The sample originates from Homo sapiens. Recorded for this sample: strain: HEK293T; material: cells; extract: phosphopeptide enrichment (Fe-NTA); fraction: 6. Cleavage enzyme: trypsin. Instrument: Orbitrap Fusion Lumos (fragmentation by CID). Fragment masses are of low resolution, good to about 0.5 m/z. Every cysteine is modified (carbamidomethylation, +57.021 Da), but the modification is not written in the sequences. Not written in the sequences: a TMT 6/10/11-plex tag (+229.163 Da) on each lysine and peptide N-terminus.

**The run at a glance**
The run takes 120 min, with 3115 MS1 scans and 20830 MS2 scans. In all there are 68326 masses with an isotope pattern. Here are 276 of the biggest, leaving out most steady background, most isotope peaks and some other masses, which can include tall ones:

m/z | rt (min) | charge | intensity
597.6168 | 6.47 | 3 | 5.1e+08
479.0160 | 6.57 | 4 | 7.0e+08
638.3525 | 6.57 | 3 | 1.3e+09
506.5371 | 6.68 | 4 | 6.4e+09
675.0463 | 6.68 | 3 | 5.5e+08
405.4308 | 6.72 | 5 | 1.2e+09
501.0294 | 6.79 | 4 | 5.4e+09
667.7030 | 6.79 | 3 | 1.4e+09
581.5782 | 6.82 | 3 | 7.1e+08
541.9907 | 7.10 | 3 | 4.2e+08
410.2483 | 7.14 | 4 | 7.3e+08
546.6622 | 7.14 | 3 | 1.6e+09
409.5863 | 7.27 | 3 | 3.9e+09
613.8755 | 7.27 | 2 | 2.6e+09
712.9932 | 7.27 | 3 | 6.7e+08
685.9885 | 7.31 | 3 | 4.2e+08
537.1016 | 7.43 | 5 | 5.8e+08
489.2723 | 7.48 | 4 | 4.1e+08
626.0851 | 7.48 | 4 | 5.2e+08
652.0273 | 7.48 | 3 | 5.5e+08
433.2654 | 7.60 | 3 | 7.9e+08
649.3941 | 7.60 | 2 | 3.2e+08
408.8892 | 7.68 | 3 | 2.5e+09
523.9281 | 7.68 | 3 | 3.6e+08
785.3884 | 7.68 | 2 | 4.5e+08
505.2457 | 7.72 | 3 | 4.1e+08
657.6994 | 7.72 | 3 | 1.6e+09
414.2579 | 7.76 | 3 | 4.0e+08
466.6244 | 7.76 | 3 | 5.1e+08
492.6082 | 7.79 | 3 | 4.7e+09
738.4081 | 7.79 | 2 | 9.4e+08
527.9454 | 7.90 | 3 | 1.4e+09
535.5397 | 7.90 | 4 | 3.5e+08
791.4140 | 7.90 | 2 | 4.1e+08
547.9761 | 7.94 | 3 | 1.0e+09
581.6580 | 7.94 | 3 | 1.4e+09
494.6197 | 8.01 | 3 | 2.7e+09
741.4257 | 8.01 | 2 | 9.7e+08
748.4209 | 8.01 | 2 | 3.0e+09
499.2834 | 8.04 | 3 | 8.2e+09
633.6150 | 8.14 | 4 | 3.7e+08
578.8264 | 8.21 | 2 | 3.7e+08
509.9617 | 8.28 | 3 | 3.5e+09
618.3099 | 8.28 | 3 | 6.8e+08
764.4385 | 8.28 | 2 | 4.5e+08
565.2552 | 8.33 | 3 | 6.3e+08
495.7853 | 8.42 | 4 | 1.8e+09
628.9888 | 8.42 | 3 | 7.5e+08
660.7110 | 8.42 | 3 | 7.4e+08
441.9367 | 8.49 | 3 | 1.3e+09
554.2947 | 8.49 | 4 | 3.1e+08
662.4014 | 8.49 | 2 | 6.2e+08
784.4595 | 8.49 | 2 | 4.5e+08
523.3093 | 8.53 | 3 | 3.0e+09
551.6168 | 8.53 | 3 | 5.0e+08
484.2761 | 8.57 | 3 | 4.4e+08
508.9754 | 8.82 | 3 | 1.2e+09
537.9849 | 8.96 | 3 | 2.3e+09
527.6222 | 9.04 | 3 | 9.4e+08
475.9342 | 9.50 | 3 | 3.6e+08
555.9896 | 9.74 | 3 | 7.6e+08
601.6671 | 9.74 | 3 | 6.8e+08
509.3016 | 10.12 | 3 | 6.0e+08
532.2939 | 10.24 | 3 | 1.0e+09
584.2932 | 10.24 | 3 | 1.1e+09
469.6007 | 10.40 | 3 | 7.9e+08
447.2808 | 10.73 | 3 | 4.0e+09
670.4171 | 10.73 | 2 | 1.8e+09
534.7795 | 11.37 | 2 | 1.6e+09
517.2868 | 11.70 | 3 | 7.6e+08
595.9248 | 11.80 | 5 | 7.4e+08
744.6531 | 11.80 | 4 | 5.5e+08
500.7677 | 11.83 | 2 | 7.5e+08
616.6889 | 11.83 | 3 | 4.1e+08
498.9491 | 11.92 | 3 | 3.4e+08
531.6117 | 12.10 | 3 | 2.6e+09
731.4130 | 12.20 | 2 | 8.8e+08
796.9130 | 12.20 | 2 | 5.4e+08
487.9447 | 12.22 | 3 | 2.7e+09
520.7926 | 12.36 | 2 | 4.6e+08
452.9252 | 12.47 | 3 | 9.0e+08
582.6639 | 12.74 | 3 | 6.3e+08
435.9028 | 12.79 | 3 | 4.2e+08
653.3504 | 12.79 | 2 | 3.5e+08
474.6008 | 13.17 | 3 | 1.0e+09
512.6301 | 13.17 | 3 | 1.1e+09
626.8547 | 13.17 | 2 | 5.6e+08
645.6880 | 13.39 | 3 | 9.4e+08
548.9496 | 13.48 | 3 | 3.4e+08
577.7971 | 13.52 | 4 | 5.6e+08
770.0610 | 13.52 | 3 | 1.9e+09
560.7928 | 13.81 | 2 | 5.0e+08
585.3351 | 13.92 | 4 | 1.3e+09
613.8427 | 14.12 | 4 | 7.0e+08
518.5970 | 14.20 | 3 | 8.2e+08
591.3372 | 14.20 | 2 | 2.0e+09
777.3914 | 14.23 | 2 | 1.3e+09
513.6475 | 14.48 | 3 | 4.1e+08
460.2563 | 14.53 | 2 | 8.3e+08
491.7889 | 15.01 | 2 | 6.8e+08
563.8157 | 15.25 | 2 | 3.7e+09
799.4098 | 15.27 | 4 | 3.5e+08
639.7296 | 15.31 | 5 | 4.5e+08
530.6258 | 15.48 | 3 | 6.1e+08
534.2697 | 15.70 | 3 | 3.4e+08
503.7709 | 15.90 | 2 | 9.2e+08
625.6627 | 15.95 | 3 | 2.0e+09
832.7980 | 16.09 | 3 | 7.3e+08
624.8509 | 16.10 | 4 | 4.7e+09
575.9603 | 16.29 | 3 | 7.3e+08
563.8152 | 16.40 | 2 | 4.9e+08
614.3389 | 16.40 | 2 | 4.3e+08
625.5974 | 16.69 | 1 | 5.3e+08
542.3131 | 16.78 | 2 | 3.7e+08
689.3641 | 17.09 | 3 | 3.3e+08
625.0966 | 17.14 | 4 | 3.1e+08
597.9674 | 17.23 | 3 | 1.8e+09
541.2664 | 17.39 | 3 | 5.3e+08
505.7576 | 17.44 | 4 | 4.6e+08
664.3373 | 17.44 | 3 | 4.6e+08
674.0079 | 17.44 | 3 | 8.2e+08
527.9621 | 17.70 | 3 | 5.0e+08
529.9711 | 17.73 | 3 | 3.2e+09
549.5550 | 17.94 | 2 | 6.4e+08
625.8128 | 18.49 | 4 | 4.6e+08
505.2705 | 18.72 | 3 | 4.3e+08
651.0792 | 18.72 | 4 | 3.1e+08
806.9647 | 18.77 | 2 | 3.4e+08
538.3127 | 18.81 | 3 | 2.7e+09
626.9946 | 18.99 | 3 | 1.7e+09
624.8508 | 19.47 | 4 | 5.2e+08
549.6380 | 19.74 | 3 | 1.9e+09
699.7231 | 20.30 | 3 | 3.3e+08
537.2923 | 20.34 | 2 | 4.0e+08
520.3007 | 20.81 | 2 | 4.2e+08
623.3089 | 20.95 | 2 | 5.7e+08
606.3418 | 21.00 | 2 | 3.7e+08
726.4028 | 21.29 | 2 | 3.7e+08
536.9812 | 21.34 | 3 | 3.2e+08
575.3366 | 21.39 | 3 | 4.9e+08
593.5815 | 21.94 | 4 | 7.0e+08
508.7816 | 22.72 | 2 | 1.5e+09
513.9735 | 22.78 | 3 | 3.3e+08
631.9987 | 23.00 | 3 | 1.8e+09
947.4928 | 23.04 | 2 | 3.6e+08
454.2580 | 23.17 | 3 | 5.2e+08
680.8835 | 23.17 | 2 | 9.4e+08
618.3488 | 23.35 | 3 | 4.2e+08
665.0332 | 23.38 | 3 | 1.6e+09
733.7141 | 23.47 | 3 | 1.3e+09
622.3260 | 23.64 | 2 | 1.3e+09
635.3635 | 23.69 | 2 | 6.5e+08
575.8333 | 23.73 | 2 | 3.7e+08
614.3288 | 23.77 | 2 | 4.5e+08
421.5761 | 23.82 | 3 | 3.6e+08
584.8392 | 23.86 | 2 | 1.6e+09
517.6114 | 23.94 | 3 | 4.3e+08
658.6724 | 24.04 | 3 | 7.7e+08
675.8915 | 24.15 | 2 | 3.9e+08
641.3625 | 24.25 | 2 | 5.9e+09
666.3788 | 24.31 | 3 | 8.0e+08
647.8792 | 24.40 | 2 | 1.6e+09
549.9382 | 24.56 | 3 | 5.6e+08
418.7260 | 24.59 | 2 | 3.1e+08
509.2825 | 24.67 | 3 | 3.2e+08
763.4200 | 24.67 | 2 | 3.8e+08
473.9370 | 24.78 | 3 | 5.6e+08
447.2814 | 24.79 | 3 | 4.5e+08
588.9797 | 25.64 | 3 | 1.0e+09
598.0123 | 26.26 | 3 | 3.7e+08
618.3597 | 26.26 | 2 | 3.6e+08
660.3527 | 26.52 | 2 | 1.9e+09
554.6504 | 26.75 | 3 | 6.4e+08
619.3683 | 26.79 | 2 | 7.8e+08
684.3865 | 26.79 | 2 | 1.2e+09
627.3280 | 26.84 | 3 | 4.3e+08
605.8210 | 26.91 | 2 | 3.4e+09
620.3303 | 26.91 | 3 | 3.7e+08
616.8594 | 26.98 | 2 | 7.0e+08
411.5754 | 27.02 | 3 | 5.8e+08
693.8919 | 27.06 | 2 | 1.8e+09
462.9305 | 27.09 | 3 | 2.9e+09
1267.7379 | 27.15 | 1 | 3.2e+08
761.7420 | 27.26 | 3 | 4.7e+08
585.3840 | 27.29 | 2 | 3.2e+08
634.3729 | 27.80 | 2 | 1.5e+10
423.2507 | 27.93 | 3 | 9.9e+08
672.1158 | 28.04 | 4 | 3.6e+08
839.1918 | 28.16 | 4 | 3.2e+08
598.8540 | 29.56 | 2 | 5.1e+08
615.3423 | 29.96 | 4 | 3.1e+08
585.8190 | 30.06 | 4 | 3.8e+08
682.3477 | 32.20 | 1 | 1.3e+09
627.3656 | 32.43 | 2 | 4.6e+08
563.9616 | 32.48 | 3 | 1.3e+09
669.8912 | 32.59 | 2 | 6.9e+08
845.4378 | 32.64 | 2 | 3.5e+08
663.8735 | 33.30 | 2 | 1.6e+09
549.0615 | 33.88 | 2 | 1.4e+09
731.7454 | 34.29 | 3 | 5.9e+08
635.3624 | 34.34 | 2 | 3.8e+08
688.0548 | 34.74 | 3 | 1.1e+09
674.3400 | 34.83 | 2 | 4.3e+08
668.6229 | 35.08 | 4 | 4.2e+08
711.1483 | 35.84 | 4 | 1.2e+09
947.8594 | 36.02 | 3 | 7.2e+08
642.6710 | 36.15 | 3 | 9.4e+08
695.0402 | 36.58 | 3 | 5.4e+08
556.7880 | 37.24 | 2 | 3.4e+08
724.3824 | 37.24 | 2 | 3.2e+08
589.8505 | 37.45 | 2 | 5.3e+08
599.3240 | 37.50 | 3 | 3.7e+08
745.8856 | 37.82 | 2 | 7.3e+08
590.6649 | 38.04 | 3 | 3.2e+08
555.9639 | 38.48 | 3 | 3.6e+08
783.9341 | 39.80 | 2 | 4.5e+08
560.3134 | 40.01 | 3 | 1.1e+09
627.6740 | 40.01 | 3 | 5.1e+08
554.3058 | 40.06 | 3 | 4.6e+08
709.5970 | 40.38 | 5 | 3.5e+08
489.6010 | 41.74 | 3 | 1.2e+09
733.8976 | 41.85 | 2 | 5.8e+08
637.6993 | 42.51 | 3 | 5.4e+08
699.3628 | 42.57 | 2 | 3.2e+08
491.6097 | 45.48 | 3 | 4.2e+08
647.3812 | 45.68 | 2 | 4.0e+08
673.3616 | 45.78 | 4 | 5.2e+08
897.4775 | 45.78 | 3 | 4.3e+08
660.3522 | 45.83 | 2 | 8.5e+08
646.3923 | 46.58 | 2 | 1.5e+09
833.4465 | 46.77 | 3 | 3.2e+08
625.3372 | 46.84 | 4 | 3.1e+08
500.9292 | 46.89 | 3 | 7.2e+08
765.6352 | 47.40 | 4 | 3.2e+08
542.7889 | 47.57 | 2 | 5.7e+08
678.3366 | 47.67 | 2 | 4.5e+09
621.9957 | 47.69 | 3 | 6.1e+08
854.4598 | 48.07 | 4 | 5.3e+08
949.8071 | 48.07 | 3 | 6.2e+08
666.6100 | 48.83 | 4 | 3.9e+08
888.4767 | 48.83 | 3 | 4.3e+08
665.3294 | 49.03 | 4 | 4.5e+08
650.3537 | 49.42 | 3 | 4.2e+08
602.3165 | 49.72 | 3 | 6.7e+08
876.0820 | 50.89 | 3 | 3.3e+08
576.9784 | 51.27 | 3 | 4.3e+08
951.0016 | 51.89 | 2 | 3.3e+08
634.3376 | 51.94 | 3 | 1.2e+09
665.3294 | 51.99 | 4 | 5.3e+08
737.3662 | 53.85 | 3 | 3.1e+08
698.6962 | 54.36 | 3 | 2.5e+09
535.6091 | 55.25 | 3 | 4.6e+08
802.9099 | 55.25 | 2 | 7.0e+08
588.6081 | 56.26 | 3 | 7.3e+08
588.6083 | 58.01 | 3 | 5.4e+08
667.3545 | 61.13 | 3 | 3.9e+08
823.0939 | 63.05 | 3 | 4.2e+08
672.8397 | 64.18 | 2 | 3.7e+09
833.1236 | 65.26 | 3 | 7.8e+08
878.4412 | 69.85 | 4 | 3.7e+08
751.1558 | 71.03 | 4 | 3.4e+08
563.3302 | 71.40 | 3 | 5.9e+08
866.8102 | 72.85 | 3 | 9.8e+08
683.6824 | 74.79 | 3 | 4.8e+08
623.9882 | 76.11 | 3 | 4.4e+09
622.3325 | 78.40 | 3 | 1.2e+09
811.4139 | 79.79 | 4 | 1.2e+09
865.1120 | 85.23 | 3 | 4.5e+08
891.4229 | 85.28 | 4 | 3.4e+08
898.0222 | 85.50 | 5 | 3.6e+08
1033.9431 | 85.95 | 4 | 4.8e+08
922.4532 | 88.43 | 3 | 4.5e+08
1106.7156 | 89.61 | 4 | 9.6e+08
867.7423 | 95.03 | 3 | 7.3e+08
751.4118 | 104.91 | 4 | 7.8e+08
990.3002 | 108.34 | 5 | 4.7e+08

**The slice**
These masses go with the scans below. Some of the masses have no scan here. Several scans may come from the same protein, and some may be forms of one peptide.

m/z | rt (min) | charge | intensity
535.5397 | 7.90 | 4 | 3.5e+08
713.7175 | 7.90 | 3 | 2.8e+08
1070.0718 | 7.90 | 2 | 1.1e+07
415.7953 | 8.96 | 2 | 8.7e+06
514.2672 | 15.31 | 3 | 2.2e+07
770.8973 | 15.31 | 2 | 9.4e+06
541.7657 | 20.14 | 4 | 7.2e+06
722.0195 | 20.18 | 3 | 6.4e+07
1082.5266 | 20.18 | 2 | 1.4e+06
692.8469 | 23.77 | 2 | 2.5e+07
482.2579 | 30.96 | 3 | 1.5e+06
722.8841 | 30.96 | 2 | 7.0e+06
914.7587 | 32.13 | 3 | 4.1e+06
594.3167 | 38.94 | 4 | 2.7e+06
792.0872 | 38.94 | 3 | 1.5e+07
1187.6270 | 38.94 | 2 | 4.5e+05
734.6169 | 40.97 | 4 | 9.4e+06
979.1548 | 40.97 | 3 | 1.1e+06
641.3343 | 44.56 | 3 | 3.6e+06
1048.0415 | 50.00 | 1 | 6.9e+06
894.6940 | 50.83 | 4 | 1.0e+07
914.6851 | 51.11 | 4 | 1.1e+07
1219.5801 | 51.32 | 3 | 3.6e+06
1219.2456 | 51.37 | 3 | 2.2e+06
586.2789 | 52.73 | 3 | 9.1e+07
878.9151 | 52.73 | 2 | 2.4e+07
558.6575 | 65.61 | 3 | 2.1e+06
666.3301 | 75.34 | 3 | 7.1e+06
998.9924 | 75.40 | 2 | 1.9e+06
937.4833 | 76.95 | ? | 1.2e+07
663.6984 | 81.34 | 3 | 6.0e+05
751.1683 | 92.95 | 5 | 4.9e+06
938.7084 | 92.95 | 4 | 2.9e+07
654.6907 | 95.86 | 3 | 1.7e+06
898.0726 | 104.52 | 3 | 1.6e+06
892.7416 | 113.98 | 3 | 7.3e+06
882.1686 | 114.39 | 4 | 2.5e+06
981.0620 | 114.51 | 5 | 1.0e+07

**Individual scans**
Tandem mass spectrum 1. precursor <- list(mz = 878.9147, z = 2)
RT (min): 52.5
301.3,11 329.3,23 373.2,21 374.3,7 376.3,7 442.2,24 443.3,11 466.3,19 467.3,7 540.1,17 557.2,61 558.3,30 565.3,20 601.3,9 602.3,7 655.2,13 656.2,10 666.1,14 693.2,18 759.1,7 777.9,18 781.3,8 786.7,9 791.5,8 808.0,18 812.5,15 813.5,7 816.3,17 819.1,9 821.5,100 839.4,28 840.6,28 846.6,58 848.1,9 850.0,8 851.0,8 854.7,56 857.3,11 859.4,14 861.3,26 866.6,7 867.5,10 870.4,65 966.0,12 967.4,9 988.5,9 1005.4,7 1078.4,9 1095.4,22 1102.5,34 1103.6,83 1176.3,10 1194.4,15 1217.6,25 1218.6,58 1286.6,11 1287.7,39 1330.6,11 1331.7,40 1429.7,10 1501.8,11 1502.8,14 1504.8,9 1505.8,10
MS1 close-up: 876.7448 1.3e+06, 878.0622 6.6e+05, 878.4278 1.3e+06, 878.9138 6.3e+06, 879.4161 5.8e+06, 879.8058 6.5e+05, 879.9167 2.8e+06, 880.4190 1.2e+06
Potential peptides: {"VHVQFFDDS[+79.9663]PTR": 0.98}
Source protein: DNA mismatch repair protein Msh6 (MSH6, P52701)
Identified fragments:
870.4,prec-H2O++
557.2,y5-H3PO4
1102.5,b7
558.3,y5-H3PO4 iso1
840.6,b5
1217.6,b8
442.2,y4-H3PO4
329.3,b1
373.2,y3
565.3,b3
466.3,b2
540.1,y4
812.5,a5
655.2,y5
1330.6,y11-H3PO4
301.3,a1
1286.6,b9-H3PO4
467.3,b2 iso1
374.3,y3 iso1

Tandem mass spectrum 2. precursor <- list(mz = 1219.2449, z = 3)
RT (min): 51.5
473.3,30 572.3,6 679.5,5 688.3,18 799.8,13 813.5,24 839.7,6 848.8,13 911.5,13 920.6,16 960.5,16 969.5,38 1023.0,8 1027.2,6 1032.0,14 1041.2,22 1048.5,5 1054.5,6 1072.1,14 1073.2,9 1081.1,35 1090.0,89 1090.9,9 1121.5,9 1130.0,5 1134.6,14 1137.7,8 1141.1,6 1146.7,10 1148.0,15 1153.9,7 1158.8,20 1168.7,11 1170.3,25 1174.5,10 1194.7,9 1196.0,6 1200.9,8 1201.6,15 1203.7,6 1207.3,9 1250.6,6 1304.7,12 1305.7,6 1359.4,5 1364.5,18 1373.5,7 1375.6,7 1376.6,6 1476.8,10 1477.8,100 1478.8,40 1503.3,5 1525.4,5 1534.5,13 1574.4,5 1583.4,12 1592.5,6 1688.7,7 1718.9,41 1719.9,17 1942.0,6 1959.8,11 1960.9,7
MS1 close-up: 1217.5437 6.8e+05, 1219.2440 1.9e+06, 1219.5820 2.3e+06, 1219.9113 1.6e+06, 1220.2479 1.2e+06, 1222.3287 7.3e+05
Potential peptides: {"TNLTSQSSTTNLPGSPGSPGS[+79.9663]PGSPGS[+79.9663]PGSVPK": 0.70, "TNLTSQSSTTNLPGSPGSPGS[+79.9663]PGS[+79.9663]PGSPGSVPK": 0.15}
Source protein: Serine/threonine-protein phosphatase 4 regulatory subunit 3A (PPP4R3A, Q6IN85)
Identified fragments under the best match:
1477.8,b12
1090.0,y21++
1718.9,b15
1478.8,b12 iso1
969.5,y18++
1081.1,y21-H2O++
473.3,y2
813.5,y6
1041.2,y21-H3PO4++
688.3,y12++
1719.9,b15 iso1
960.5,y18-H2O++
920.6,y18-H3PO4++
1134.6,y9
848.8,y15++
1583.4,b31-H2O++
1304.7,y25++
1146.7,y22++
1194.7,y23-H2O++
1121.5,a9
1137.7,y22-H2O++
1375.6,y12
1250.6,b10
1942.0,b18-H2O
1376.6,y12 iso1
572.3,y3
1048.5,b8

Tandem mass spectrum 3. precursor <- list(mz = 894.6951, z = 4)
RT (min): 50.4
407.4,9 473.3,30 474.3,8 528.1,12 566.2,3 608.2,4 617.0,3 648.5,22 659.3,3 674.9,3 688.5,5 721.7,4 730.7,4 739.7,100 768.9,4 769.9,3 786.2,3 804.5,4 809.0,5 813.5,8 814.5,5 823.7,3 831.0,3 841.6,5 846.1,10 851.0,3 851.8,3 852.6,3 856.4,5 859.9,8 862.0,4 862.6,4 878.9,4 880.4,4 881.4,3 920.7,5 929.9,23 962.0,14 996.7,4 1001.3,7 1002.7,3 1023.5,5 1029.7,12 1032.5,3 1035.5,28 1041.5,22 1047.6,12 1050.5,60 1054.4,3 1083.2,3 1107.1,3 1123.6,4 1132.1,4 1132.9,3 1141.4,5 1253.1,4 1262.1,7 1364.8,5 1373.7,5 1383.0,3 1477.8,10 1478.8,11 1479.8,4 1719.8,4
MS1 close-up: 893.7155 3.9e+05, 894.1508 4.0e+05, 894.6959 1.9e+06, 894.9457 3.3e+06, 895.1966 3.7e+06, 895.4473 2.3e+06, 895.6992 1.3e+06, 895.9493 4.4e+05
Potential peptides: {"TNLTSQSSTTNLPGSPGS[+79.9663]PGSPGSPGSPGSVPK": 0.45, "TNLTSQSSTTNLPGSPGSPGS[+79.9663]PGSPGSPGSVPK": 0.25, "TNLTSQSSTTNLPGSPGSPGSPGS[+79.9663]PGSPGSVPK": 0.15}
Source protein: Serine/threonine-protein phosphatase 4 regulatory subunit 3A (PPP4R3A, Q6IN85), if the peptide is right
Identified fragments under the best match:
739.7,b12++
473.3,y2
929.9,y18++
648.5,y12++
528.1,y9++
1478.8,b12 iso1
1477.8,b12
407.4,y6++
813.5,y6
859.9,b15++
474.3,y2 iso1
814.5,y6 iso1
856.4,b6-H2O
1123.6,y10-H2O
880.4,y18-H3PO4++
1132.1,b21-H2O++
768.9,y15++
852.6,y16++

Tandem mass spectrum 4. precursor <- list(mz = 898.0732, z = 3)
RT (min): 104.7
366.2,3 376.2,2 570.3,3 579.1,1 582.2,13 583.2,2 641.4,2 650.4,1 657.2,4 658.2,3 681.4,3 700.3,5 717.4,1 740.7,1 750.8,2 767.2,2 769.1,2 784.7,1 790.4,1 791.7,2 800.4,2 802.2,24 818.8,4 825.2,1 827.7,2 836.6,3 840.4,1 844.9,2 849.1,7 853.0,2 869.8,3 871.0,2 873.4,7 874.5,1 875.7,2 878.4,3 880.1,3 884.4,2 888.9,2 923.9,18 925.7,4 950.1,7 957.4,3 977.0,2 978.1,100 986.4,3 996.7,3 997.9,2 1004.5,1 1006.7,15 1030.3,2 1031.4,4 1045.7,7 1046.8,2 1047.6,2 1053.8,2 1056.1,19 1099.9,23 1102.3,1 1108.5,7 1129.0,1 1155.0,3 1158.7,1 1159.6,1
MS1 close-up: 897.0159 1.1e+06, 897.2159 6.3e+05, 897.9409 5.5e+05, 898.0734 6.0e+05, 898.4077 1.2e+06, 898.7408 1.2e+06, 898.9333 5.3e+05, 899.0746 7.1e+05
Potential peptides: {"GSETYS[+79.9663]PNTAYGVDFLVPVM[+15.9949]GY": 0.70, "GS[+79.9663]ETYSPNTAYGVDFLVPVM[+15.9949]GY": 0.05}
Source protein: Cip1-interacting zinc finger protein (CIZ1, Q9ULV3), if the peptide is right
Identified fragments under the best match:
1056.1,b17++
1006.7,b16++
582.2,y5
950.1,b15++
1031.4,b7
818.8,b13++
681.4,y6
957.4,b16-H3PO4++
583.2,y5 iso1

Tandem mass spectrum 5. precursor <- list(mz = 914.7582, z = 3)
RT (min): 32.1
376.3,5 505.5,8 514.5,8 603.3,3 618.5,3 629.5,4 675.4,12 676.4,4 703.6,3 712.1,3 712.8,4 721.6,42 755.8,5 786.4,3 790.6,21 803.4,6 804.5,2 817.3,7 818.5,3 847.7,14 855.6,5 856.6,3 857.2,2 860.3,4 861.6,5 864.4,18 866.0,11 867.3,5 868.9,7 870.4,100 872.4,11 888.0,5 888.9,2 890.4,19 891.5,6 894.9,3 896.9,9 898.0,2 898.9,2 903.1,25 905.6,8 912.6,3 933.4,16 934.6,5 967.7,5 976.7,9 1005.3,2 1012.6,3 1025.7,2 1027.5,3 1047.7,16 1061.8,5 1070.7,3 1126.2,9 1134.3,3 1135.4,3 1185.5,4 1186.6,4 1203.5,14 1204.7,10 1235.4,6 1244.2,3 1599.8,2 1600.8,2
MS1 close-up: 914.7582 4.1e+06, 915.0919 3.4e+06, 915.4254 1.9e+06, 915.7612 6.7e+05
Potential peptides: {"MLENTDNSS[+79.9663]PSTEHSQGLEK": 0.80, "MLENTDNSSPS[+79.9663]TEHSQGLEK": 0.15}
Source protein: Zinc finger CCCH-type antiviral protein 1-like (ZC3HAV1L, Q96H79)
Identified fragments under the best match:
721.6,y11++
890.4,y6
933.4,b6
1203.5,b9-H3PO4
675.4,y4
872.4,y6-H2O
1204.7,b9-H3PO4 iso1
896.9,y14-NH3++ or y14-H2O++
1126.2,y18-H2O++
891.5,y6 iso1
803.4,y5
376.3,y1
934.6,b6 iso1
755.8,y12-H3PO4++
676.4,y4 iso1
1027.5,y7
786.4,y5-NH3
603.3,b3
618.5,y3
804.5,y5 iso1

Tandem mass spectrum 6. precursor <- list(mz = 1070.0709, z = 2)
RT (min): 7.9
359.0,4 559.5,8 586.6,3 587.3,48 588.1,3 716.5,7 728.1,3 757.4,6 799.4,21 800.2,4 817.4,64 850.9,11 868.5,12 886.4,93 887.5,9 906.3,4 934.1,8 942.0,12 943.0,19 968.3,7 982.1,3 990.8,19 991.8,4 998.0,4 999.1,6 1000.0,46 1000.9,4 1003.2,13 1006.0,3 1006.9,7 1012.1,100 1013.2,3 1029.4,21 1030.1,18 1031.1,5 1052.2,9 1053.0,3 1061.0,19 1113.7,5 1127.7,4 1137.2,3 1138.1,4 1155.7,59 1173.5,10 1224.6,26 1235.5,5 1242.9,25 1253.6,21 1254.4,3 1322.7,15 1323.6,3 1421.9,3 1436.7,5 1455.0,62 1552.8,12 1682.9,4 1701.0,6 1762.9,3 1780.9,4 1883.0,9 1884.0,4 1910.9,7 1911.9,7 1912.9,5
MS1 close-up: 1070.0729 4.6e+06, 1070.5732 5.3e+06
Potential peptides: {"KPSDGS[+79.9663]PDTKPSR": 0.98}
Source protein: Proline-rich protein PRCC (PRCC, Q92733)
Identified fragments:
886.4,b4
817.4,y5
1155.7,y9-H3PO4
587.3,b1
1224.6,b8-H3PO4
1253.6,y9
799.4,y5-H2O
1029.4,y7
1061.0,prec-H2O++
1322.7,b8
868.5,b4-H2O
1552.8,y12
887.5,b4 iso1
934.1,b12-H3PO4++
559.5,a1
716.5,y4
1235.5,y9-H2O
1780.9,b10
1682.9,b10-H3PO4
359.0,y3
1323.6,b8 iso1
1254.4,y9 iso1
1762.9,b10-H2O

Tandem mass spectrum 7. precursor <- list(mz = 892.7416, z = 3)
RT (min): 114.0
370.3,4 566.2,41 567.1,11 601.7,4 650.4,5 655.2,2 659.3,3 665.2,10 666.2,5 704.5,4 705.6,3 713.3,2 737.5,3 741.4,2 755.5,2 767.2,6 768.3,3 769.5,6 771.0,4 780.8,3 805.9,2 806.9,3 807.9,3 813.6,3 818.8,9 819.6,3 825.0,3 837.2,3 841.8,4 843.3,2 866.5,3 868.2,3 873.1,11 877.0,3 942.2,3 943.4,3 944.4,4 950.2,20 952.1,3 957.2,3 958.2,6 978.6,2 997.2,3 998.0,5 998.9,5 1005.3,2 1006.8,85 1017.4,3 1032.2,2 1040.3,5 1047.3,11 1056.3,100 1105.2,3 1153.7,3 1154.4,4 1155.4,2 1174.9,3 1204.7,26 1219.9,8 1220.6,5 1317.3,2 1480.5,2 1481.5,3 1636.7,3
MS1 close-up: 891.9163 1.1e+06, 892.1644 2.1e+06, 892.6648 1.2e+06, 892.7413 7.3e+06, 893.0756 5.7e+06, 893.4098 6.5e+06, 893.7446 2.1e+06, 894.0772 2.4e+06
Potential peptides: {"GSETYS[+79.9663]PNTAYGVDFLVPVMGY": 0.65, "GSETY[+79.9663]SPNTAYGVDFLVPVMGY": 0.10, "GSETYSPNT[+79.9663]AYGVDFLVPVMGY": 0.10}
Source protein: Cip1-interacting zinc finger protein (CIZ1, Q9ULV3)
Identified fragments under the best match:
1056.3,b17++
1006.8,b16++ or b17-H3PO4++
566.2,y5
950.2,b15++
567.1,y5 iso1
665.2,y6
818.8,b13++
1219.9,b20++
767.2,b5
1040.3,y9
666.2,y6 iso1
1636.7,b13
768.3,b5 iso1
1317.3,b10
1480.5,b11

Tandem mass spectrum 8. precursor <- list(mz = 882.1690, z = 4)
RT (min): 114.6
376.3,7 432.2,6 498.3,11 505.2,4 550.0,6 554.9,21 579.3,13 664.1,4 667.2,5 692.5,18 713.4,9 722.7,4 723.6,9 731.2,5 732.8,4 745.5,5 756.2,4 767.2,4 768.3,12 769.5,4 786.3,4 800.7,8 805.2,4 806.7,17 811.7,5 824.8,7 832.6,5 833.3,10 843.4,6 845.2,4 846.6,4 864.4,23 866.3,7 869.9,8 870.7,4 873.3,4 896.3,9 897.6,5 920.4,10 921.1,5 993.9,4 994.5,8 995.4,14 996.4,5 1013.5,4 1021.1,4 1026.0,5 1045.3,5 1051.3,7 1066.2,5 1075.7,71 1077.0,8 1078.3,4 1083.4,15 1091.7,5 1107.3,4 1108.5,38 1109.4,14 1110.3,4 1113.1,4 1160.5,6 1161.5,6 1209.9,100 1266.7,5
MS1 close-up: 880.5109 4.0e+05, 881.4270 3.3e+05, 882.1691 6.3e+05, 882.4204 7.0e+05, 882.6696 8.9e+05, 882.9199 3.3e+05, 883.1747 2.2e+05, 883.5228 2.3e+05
Potential peptides: {"FEFQDVIPPDDFLTSDEEVDS[+79.9663]VLFGSLR": 0.60, "FEFQDVIPPDDFLTS[+79.9663]DEEVDSVLFGSLR": 0.20, "FEFQDVIPPDDFLT[+79.9663]SDEEVDSVLFGSLR": 0.10}
Source protein: Helicase-like transcription factor (HLTF, Q14527)
Identified fragments under the best match:
1209.9,y21++
1108.5,b7
554.9,b7++
692.5,y6
1109.4,b7 iso1
995.4,b6
579.3,y5
768.3,y14-H3PO4++
498.3,b6++
896.3,b5
432.2,y4
1160.5,y21-H3PO4++
996.4,b6 iso1

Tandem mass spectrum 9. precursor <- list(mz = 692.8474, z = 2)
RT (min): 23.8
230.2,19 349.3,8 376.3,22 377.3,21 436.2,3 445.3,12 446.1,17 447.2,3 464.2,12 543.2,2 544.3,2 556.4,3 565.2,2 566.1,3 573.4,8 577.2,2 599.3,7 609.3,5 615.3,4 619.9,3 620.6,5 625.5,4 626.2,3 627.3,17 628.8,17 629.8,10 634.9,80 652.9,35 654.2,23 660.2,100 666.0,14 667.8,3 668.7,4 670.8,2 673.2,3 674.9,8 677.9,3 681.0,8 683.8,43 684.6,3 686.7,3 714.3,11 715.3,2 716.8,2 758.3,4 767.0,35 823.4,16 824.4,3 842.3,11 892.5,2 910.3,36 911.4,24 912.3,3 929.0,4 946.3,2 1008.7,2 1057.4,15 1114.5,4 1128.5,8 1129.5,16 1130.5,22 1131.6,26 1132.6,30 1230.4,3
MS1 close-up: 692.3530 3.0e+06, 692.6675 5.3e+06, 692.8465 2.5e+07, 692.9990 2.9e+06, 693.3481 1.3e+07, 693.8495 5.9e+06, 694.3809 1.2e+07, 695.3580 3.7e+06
Potential peptides: {"FSYSQS[+79.9663]K": 0.99}
Source protein: Serine/arginine-rich splicing factor 12 (SRSF12, Q8WXF0)
Identified fragments:
660.2,y4-H3PO4
683.8,prec-H2O++
910.3,y6-H3PO4
654.2,y3-NH3
376.3,y1
446.1,b2-H2O
627.3,b3
823.4,y5-H3PO4
464.2,b2
445.3,y2-H3PO4
714.3,b4
842.3,b5
573.4,y3-H3PO4
599.3,a3
609.3,b3-H2O
758.3,y4
436.2,a2
715.3,b4 iso1
543.2,y2

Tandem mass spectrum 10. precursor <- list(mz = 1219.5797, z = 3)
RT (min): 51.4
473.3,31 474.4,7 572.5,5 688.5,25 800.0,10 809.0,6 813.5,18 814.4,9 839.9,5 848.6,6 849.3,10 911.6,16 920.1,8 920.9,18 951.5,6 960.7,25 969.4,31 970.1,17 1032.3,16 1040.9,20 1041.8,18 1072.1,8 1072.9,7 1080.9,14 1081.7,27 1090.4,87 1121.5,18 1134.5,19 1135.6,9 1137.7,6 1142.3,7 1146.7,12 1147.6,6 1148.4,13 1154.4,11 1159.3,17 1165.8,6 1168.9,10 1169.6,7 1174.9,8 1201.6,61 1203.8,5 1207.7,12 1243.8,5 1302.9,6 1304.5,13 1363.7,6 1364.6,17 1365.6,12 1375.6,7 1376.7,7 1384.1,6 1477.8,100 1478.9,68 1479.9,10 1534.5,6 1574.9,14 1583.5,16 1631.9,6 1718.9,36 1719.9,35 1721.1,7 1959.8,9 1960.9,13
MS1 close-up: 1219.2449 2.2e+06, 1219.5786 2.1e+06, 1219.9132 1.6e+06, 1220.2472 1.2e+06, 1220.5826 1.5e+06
Potential peptides: {"TNLTSQSSTTNLPGSPGS[+79.9663]PGSPGSPGS[+79.9663]PGSVPK with an M+1 precursor": 0.45, "TNLTSQSSTTNLPGSPGSPGS[+79.9663]PGSPGS[+79.9663]PGSVPK with an M+1 precursor": 0.35}
Source protein: Serine/threonine-protein phosphatase 4 regulatory subunit 3A (PPP4R3A, Q6IN85), if the peptide is right
Identified fragments under the best match:
1477.8,b12
1090.4,y21++
1478.9,b12 iso1
1718.9,b15
1719.9,b15 iso1
473.3,y2
969.4,y18++
688.5,y12++
1134.5,y9
813.5,y6
1121.5,a9
920.9,y17++
1364.6,b11
1080.9,y21-H2O++
1574.9,b13
1304.5,y25++
1365.6,b11 iso1
1146.7,y22++
1168.9,b23-H3PO4++
814.4,y6 iso1
1135.6,y9 iso1
474.4,y2 iso1
1375.6,y12
1376.7,y12 iso1
1137.7,y22-H2O++
809.0,y15++
1631.9,b14
1203.8,y23++
572.5,y3

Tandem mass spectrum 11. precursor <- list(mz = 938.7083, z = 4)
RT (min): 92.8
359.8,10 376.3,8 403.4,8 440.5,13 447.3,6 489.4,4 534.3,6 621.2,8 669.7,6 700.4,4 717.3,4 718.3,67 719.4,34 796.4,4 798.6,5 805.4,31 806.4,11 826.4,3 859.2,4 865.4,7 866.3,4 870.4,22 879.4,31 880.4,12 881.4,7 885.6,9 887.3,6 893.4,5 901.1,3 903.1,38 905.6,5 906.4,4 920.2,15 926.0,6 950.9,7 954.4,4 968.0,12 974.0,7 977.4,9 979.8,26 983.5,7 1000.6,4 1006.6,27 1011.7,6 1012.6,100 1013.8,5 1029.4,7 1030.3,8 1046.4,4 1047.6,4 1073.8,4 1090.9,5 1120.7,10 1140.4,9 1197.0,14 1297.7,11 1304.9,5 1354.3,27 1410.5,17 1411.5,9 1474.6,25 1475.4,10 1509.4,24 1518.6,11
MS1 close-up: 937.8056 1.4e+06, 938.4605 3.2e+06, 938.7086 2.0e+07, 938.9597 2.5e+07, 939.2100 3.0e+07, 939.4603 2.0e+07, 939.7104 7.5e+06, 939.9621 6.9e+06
Potential peptides: {"HSVTAAT[+79.9663]PPPS[+79.9663]PTSGESGDLLSNLLQSPSSAK": 0.30, "HSVTAAT[+79.9663]PPPSPTSGES[+79.9663]GDLLSNLLQSPSSAK": 0.10, "HS[+79.9663]VTAATPPPS[+79.9663]PTSGESGDLLSNLLQSPSSAK": 0.05, "HSVTAATPPPS[+79.9663]PTSGES[+79.9663]GDLLSNLLQSPSSAK": 0.05}
Source protein: Exportin-6 (XPO6, Q96QU8), if the peptide is right
Identified fragments under the best match:
718.3,y5 or b11++
879.4,b7-H3PO4
805.4,y6
1474.6,b26++
1410.5,b25++
1197.0,b21++
440.5,b7-H3PO4++
880.4,b7-H3PO4 iso1
806.4,y6 iso1
359.8,y5++
977.4,b7
1140.4,b20++
403.4,y6++
621.2,y4
376.3,y1
447.3,y2
669.7,b11-H3PO4++
534.3,y3
1090.9,b20-H3PO4++
1304.9,b24-H3PO4++
700.4,y5-H2O
796.4,b6

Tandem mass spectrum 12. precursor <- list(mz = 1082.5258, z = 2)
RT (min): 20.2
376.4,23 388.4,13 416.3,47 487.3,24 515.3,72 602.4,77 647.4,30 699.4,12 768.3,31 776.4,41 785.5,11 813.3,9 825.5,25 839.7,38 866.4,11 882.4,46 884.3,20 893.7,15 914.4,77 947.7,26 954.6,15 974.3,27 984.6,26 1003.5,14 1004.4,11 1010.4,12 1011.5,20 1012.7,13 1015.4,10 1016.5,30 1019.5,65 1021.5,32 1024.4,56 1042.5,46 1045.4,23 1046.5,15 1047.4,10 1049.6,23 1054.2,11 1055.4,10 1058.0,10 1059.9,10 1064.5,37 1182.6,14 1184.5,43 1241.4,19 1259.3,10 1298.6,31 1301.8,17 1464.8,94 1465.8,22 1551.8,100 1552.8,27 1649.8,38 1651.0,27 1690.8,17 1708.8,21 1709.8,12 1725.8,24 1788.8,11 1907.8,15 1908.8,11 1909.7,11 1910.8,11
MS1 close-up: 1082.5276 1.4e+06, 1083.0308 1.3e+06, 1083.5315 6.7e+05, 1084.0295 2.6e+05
Potential peptides: {"GEVPGGSAHYGGPS[+79.9663]PEK": 0.99}
Source protein: ATP-dependent DNA helicase Q5 (RECQL5, O94762)
Identified fragments:
1551.8,y14-H3PO4
1464.8,b14-H3PO4
602.4,y3
515.3,b3
416.3,b2
882.4,y7-H3PO4
1184.5,b10
776.4,y14-H3PO4++
1649.8,y14
1021.5,b9
768.3,y5-H3PO4 or y13-H2O++
1298.6,b12
825.5,y6-H3PO4
487.3,a3 or y2-H2O
376.4,y1
1045.4,y8-H3PO4
1465.8,b14-H3PO4 iso1
1690.8,b16-H3PO4
1046.5,y8-H3PO4 iso1
1182.6,y9-H3PO4
1003.5,b9-H2O
388.4,a2
699.4,y12-H3PO4++
866.4,y5
785.5,a7
1788.8,b16
1004.4,b9-H2O iso1
813.3,b7

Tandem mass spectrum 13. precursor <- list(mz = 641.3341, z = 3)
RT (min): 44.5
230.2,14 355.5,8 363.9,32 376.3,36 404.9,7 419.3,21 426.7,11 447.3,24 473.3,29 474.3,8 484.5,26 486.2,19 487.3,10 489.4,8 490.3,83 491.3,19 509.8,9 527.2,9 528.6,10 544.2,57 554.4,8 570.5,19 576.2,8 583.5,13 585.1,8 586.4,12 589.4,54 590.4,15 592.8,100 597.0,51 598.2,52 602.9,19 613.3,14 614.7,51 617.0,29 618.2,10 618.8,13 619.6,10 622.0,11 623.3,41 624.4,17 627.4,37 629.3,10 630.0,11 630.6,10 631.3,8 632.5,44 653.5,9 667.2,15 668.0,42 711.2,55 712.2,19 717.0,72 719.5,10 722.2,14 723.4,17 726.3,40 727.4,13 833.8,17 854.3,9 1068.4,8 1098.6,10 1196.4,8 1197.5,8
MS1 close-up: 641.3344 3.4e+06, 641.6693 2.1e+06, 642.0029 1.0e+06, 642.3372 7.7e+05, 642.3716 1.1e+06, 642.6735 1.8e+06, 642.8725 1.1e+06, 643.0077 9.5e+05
Potential peptides: {"AS[+79.9663]QDPFLQHVNK": 0.99}
Source protein: U3 small nucleolar RNA-associated protein 25 homolog (UTP25, Q68CQ4)
Identified fragments:
490.3,y2
717.0,b10++
711.2,b4
589.4,y3
726.3,y4
376.3,y1
363.9,y4++
473.3,y2-NH3
484.5,y6++
712.2,b4 iso1
491.3,y2 iso1
590.4,y3 iso1
667.2,b9++
613.3,b4-H3PO4
727.4,y4 iso1
1098.6,b8-H3PO4
854.3,y5
474.3,y2-NH3 iso1
1068.4,b7
1196.4,b8

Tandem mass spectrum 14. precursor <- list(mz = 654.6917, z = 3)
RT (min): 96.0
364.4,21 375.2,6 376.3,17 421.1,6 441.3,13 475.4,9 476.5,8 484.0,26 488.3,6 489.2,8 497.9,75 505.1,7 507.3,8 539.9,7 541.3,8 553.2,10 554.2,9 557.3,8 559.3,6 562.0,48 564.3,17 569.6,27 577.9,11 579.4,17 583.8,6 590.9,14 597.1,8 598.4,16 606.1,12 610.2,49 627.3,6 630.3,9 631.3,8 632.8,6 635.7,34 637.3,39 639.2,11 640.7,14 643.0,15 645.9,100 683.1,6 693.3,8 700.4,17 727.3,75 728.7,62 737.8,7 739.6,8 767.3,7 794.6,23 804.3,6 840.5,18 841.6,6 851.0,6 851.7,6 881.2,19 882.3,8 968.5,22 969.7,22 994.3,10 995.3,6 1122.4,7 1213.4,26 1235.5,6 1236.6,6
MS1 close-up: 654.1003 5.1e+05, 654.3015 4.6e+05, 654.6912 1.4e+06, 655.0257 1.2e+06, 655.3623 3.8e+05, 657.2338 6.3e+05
Potential peptides: {"S[+79.9663]LEQNIQLPAALLSR": 0.99}
Source protein: DNA replication licensing factor MCM7 (MCM7, P33993)
Identified fragments:
727.3,y7
497.9,b6++
728.7,b11-H2O++
562.0,b7++
569.6,b8-H3PO4++
794.6,b12++
968.5,y9
364.4,y7++
881.2,b5
840.5,y8
598.4,y11++
441.3,b5++
639.2,b3
994.3,b6
630.3,y6
882.3,b5 iso1
693.3,b10-H2O++
767.3,b4
1122.4,b7
737.8,b11++
559.3,y5
995.3,b6 iso1
488.3,y4
851.0,b13++
1235.5,b8
841.6,y8 iso1
375.2,y3

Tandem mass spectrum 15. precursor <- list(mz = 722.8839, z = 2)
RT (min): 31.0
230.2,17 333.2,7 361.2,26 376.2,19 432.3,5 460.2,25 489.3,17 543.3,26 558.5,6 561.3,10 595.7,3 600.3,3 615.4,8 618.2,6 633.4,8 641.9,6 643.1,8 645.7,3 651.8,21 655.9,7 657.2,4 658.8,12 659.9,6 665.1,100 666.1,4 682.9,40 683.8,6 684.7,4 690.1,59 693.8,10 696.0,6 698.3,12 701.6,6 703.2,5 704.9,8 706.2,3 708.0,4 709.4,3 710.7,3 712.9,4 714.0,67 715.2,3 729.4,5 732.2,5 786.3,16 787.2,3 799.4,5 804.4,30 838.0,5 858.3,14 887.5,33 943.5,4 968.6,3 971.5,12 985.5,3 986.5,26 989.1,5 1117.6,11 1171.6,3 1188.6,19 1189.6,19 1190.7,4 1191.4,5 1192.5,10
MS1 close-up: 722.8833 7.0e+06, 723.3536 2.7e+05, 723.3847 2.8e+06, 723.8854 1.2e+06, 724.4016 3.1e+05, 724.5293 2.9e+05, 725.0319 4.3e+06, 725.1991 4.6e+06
Potential peptides: {"MVTGNGS[+79.9663]LK": 0.98}
Source protein: DNA mismatch repair protein Msh6 (MSH6, P52701)
Identified fragments:
714.0,prec-H2O++
887.5,y7-H3PO4
986.5,y8-H3PO4
543.3,b3-H2O
361.2,b1
460.2,b2
376.2,y1
489.3,y2
786.3,y6-H3PO4
858.3,b7-H3PO4
971.5,b8-H3PO4
561.3,b3
615.4,y4-H3PO4
333.2,a1
558.5,y3-H3PO4
618.2,b4
732.2,b5
432.3,a2
729.4,y5-H3PO4
985.5,y7
600.3,b4-H2O
787.2,y6-H3PO4 iso1

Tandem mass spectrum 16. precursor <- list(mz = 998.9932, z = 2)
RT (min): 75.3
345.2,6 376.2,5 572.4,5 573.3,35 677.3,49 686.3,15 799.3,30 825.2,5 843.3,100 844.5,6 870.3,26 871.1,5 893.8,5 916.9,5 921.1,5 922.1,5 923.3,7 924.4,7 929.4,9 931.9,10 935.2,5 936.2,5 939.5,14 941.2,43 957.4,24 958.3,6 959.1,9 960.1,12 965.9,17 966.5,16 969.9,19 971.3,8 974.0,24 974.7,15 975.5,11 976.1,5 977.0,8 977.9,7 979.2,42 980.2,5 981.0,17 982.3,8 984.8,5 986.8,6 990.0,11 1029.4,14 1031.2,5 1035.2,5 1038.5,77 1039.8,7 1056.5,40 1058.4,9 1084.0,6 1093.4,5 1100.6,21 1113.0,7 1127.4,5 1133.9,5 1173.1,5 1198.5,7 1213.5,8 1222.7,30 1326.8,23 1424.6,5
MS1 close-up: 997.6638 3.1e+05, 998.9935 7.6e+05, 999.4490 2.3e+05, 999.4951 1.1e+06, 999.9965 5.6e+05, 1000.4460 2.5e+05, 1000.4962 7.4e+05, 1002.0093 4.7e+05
Potential peptides: {"DLDLLASVPS[+79.9663]PSSSGSR": 0.98}
Source protein: Stromal membrane-associated protein 2 (SMAP2, Q8WU79)
Identified fragments:
843.3,y9-H3PO4
1038.5,b8-H2O
677.3,y7
941.2,y9
1056.5,b8
573.3,b3
799.3,b5
1222.7,b10-H3PO4
870.3,b6
957.4,b7
1100.6,y12-H3PO4
686.3,b4
939.5,b7-H2O
1029.4,y11-H3PO4
990.0,prec-H2O++
929.4,a7
1213.5,y13-H3PO4
923.3,y9-H2O
1198.5,y12
958.3,b7 iso1
345.2,b1
1424.6,y14
1127.4,y11
871.1,b6 iso1

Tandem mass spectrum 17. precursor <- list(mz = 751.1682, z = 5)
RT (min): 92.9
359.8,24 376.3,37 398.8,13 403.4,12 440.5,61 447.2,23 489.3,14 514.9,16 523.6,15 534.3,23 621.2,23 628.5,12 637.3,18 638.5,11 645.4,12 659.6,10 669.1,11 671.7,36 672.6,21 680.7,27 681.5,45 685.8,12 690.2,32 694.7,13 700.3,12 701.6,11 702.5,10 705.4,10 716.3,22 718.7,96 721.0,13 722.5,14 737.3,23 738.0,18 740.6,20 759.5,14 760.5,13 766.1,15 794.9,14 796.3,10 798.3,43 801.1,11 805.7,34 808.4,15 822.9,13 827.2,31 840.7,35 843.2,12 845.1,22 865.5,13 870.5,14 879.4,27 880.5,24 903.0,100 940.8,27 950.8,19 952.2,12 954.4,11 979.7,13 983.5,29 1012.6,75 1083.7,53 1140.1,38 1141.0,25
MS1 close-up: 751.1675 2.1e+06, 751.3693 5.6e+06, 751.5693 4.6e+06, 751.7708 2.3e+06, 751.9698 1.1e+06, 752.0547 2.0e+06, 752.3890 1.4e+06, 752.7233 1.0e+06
Potential peptides: {"HSVTAAT[+79.9663]PPPS[+79.9663]PTSGESGDLLSNLLQSPSSAK": 0.35, "HS[+79.9663]VTAATPPPS[+79.9663]PTSGESGDLLSNLLQSPSSAK": 0.10, "HSVTAATPPPSPTSGES[+79.9663]GDLLSNLLQS[+79.9663]PSSAK": 0.05, "HSVTAATPPPSPTSGESGDLLS[+79.9663]NLLQS[+79.9663]PSSAK": 0.05}
Source protein: Exportin-6 (XPO6, Q96QU8), if the peptide is right
Identified fragments under the best match:
718.7,y5 or b11++
440.5,b7-H3PO4++
1083.7,b19++
1140.1,b20++
376.3,y1
840.7,b15-H3PO4++
805.7,y6
879.4,b7-H3PO4
359.8,y5++
534.3,y3
621.2,y4
447.2,y2
489.3,b7++ or b8-H3PO4++
398.8,b6++
403.4,y6++
796.3,b6

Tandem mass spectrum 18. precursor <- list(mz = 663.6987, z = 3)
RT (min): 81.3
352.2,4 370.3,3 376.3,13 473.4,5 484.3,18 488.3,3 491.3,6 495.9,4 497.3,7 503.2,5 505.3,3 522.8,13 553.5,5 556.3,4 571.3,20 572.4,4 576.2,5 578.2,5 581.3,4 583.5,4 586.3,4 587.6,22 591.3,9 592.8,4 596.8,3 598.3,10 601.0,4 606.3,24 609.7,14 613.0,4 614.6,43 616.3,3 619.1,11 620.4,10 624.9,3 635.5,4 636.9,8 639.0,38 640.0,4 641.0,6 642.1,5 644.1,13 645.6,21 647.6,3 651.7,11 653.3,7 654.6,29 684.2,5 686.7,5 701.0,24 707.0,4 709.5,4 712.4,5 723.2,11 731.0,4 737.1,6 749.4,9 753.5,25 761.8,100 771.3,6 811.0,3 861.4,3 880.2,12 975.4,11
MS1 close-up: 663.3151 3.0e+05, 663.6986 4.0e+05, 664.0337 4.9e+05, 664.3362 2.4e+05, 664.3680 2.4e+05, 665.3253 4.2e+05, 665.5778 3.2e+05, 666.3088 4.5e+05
Potential peptides: no reliable match

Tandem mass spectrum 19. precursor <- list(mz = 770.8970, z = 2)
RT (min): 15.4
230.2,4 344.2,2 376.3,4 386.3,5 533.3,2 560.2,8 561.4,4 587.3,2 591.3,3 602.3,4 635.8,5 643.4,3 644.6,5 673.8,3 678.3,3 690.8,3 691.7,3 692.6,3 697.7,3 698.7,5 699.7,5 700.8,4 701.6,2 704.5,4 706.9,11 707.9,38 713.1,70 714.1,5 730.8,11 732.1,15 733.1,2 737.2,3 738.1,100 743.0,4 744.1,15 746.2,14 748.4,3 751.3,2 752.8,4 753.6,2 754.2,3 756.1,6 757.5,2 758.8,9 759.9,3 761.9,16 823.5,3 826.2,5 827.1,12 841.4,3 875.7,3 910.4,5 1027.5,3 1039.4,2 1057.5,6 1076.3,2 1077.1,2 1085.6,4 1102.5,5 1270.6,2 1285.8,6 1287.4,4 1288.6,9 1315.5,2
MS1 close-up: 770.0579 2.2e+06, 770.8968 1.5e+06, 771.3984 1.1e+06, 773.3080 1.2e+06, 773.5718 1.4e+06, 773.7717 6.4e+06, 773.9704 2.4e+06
Potential peptides: {"RFS[+79.9663]YSQSK": 0.85, "RFSYS[+79.9663]QSK": 0.05}
Source protein: Serine/arginine-rich splicing factor 12 (SRSF12, Q8WXF0)
Identified fragments under the best match:
761.9,prec-H2O++
1057.5,y7-H3PO4
386.3,b1
910.4,y6-H3PO4
376.3,y1
602.3,b3-H3PO4
841.4,y5
678.3,y4
823.5,y5-H2O
591.3,y3
533.3,b2

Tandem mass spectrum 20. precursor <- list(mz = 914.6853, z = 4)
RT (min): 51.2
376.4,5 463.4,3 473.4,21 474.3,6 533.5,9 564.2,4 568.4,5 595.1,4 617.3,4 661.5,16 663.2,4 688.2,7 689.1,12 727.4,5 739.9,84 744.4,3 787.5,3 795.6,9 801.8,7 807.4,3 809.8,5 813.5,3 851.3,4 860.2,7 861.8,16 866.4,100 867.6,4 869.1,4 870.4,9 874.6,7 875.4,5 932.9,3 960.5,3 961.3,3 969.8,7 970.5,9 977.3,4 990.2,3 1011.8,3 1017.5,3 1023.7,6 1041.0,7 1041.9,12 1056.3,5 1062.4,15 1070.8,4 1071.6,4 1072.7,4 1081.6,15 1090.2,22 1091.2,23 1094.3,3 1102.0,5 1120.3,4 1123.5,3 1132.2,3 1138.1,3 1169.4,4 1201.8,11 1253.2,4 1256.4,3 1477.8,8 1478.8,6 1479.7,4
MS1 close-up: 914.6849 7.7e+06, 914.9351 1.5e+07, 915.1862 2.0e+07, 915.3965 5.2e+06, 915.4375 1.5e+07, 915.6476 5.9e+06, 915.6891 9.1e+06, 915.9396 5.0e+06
Potential peptides: {"TNLTSQSSTTNLPGSPGS[+79.9663]PGSPGSPGS[+79.9663]PGSVPK": 0.15, "TNLTSQSSTTNLPGSPGSPGS[+79.9663]PGSPGS[+79.9663]PGSVPK": 0.10, "TNLTSQSSTTNLPGS[+79.9663]PGSPGSPGSPGS[+79.9663]PGSVPK": 0.10, "TNLTSQSSTTNLPGSPGS[+79.9663]PGSPGS[+79.9663]PGSPGSVPK": 0.10}
Source protein: Serine/threonine-protein phosphatase 4 regulatory subunit 3A (PPP4R3A, Q6IN85), if the peptide is right
Identified fragments under the best match:
1090.2,y21++
473.4,y2
1041.9,y20++
795.6,y6-H2O
1477.8,b12
874.6,b6
1041.0,y21-H3PO4++
969.8,y18++
474.3,y2 iso1
1478.8,b12 iso1
875.4,b6 iso1
376.4,y1
1123.5,y10-H3PO4
813.5,y6

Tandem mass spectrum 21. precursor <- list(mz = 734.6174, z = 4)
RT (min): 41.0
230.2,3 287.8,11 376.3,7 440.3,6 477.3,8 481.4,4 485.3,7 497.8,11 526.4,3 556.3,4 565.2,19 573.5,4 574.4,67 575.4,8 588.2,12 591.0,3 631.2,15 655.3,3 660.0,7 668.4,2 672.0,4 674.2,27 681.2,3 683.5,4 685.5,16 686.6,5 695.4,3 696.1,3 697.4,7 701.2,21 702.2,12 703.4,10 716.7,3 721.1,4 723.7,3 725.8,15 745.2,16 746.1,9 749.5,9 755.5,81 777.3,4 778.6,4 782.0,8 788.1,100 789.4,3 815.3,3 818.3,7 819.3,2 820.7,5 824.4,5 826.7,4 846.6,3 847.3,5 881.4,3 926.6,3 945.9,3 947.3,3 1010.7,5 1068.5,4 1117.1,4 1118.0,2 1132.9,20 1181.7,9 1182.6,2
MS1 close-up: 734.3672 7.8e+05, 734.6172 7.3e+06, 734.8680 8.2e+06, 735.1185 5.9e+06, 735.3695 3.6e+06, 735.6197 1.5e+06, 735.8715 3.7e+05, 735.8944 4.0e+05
Potential peptides: {"IAAPELHKGDSDS[+79.9663]EEDEPTK": 0.90, "IAAPELHKGDS[+79.9663]DSEEDEPTK": 0.10}
Source protein: Proline-rich protein PRCC (PRCC, Q92733)
Identified fragments under the best match:
788.1,b17+++ or b18-H3PO4+++
755.5,b17-H3PO4+++
574.4,y3
674.2,b15-H3PO4+++ or y10-H3PO4++
1132.9,b17-H3PO4++
565.2,b12+++
745.2,b16+++
685.5,y4-H2O
631.2,b14-H3PO4+++ or y9-H3PO4++
588.2,b13-H3PO4+++
287.8,y3++
497.8,b10+++
1181.7,b17++
575.4,y3 iso1
477.3,y2
485.3,b3
376.3,y1
824.4,b6
686.6,y4-H2O iso1
1010.7,b15-H3PO4++
556.3,y3-H2O
1117.1,b16++
573.5,y8-H3PO4++
945.9,b14-H3PO4++
881.4,b13-H3PO4++

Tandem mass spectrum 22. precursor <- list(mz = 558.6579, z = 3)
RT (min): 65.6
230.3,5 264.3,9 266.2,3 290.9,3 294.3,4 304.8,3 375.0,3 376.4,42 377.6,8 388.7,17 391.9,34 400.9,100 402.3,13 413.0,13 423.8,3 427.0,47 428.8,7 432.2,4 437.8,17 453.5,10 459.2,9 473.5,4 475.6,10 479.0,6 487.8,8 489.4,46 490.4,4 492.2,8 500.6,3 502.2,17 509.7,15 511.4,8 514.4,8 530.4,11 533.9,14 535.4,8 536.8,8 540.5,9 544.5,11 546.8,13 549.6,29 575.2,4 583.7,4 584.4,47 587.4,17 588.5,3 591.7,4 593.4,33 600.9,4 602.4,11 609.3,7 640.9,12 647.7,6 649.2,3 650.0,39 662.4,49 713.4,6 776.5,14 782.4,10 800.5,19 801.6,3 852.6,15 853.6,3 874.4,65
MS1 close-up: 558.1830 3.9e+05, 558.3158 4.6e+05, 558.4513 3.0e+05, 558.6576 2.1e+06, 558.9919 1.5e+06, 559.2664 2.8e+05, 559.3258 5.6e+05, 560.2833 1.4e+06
Potential peptides: {"T[+79.9663]PTPPAPTLLK": 0.60, "TPT[+79.9663]PPAPTLLK": 0.35}
Source protein: Nuclear receptor coactivator 6 (NCOA6, Q14686)
Identified fragments under the best match:
400.9,y5++
874.4,b6
489.4,y2
376.4,y1
650.0,b10++
593.4,b9++
800.5,y5
388.7,b6-H3PO4++
776.5,b6-H3PO4
402.3,b5++
640.9,b10-H2O++
544.5,b9-H3PO4++
602.4,y3
536.8,b8++
487.8,b8-H3PO4++
511.4,b3-H3PO4
609.3,b3
600.9,b10-H3PO4++
490.4,y2 iso1
801.6,y5 iso1

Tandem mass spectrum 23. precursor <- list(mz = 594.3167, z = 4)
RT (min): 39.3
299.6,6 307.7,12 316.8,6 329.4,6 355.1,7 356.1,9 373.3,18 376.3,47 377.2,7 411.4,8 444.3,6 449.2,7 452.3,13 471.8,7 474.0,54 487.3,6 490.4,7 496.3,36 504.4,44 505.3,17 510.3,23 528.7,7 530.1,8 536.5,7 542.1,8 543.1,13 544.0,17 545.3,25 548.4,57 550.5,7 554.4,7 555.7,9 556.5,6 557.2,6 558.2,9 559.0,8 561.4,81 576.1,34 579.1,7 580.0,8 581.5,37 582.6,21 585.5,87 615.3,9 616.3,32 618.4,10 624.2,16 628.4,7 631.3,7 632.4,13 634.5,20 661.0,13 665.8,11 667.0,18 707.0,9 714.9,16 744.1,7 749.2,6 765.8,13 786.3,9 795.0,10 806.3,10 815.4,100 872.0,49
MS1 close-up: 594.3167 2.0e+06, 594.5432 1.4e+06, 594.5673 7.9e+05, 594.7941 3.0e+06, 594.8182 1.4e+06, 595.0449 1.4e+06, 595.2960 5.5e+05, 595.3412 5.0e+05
Potential peptides: {"QAQTQTS[+79.9663]PEHLVLQQK": 0.90, "QAQTQT[+79.9663]SPEHLVLQQK": 0.05}
Source protein: Cip1-interacting zinc finger protein (CIZ1, Q9ULV3)
Identified fragments under the best match:
815.4,b12++
872.0,b13++
376.3,y1
504.4,y2
576.1,b8++
373.3,y4++
505.3,y2 iso1
765.8,b11++
661.0,y9++
632.4,y3
795.0,y11++
615.3,y3-NH3
377.2,y1 iso1
487.3,y2-NH3
557.2,b3
316.8,y3++

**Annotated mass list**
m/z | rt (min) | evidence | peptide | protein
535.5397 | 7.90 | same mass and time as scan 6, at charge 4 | KPSDGS[+79.9663]PDTKPSR | PRCC
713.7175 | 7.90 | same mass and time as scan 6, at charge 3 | KPSDGS[+79.9663]PDTKPSR | PRCC
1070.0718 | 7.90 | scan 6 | KPSDGS[+79.9663]PDTKPSR | PRCC
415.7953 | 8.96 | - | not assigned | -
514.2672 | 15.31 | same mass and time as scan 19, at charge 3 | RFS[+79.9663]YSQSK (site uncertain) | SRSF12
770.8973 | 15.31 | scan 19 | RFS[+79.9663]YSQSK (site uncertain) | SRSF12
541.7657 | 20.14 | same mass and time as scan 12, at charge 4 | GEVPGGSAHYGGPS[+79.9663]PEK | RECQL5
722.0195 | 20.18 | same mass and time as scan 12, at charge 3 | GEVPGGSAHYGGPS[+79.9663]PEK | RECQL5
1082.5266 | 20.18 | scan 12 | GEVPGGSAHYGGPS[+79.9663]PEK | RECQL5
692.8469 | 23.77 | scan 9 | FSYSQS[+79.9663]K | SRSF12
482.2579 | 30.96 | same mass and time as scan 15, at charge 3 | MVTGNGS[+79.9663]LK | MSH6
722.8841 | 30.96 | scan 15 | MVTGNGS[+79.9663]LK | MSH6
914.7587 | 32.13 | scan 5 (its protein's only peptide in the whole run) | MLENTDNSS[+79.9663]PSTEHSQGLEK (site uncertain) | ZC3HAV1L (rests on one peptide)
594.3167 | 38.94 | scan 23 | QAQTQTS[+79.9663]PEHLVLQQK (site uncertain) | CIZ1
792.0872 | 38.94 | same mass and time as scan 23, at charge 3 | QAQTQTS[+79.9663]PEHLVLQQK (site uncertain) | CIZ1
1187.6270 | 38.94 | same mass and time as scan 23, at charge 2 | QAQTQTS[+79.9663]PEHLVLQQK (site uncertain) | CIZ1
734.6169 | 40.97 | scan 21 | IAAPELHKGDSDS[+79.9663]EEDEPTK (site uncertain) | PRCC
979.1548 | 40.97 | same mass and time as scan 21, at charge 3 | IAAPELHKGDSDS[+79.9663]EEDEPTK (site uncertain) | PRCC
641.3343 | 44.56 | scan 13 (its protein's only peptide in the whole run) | AS[+79.9663]QDPFLQHVNK | UTP25 (rests on one peptide)
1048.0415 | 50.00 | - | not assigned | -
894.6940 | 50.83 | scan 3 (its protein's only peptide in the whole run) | TNLTSQSSTTNLPGSPGS[+79.9663]PGSPGSPGSPGSVPK (only a guess) | PPP4R3A, if the peptide is right (rests on one peptide)
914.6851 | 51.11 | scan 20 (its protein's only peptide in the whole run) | TNLTSQSSTTNLPGSPGS[+79.9663]PGSPGSPGS[+79.9663]PGSVPK (only a guess) | PPP4R3A, if the peptide is right (rests on one peptide)
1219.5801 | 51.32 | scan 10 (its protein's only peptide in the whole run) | TNLTSQSSTTNLPGSPGS[+79.9663]PGSPGSPGS[+79.9663]PGSVPK with an M+1 precursor (only a guess) | PPP4R3A, if the peptide is right (rests on one peptide)
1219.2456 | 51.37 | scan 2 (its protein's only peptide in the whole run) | TNLTSQSSTTNLPGSPGSPGS[+79.9663]PGSPGS[+79.9663]PGSVPK (site uncertain) | PPP4R3A (rests on one peptide)
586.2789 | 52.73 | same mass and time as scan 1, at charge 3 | VHVQFFDDS[+79.9663]PTR | MSH6
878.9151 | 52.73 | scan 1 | VHVQFFDDS[+79.9663]PTR | MSH6
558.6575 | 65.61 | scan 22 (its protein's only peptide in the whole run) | T[+79.9663]PTPPAPTLLK (site uncertain) | NCOA6 (rests on one peptide)
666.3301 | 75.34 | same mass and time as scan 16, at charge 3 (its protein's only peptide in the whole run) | DLDLLASVPS[+79.9663]PSSSGSR | SMAP2 (rests on one peptide)
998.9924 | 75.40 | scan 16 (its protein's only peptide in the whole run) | DLDLLASVPS[+79.9663]PSSSGSR | SMAP2 (rests on one peptide)
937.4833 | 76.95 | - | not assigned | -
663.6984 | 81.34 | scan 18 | not assigned | -
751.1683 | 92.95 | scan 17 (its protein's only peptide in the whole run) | HSVTAAT[+79.9663]PPPS[+79.9663]PTSGESGDLLSNLLQSPSSAK (only a guess) | XPO6, if the peptide is right (rests on one peptide)
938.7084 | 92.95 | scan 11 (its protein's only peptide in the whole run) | HSVTAAT[+79.9663]PPPS[+79.9663]PTSGESGDLLSNLLQSPSSAK (only a guess) | XPO6, if the peptide is right (rests on one peptide)
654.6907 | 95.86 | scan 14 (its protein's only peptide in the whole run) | S[+79.9663]LEQNIQLPAALLSR | MCM7 (rests on one peptide)
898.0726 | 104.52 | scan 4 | GSETYS[+79.9663]PNTAYGVDFLVPVM[+15.9949]GY (uncertain) | CIZ1, if the peptide is right
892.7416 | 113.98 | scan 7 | GSETYS[+79.9663]PNTAYGVDFLVPVMGY (site uncertain) | CIZ1
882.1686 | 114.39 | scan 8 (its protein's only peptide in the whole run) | FEFQDVIPPDDFLTSDEEVDS[+79.9663]VLFGSLR (site uncertain) | HLTF (rests on one peptide)
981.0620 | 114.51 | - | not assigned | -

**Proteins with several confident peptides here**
- Scans 1 and 15: 2 peptides of DNA mismatch repair protein Msh6 (MSH6, P52701). These scans cover residues 129-140 and 303-311 of its 1360 residues.
- Scans 6 and 21: 2 peptides of Proline-rich protein PRCC (PRCC, Q92733). These scans cover residues 147-166 and 207-219 of its 491 residues.
- Scans 7 and 23: 2 peptides of Cip1-interacting zinc finger protein (CIZ1, Q9ULV3). These scans cover residues 344-359 and 778-799 of its 898 residues. Scan 4 may belong here too.
- Scans 9 and 19: 2 peptides of Serine/arginine-rich splicing factor 12 (SRSF12, Q8WXF0). These scans cover residues 144-151 of its 261 residues.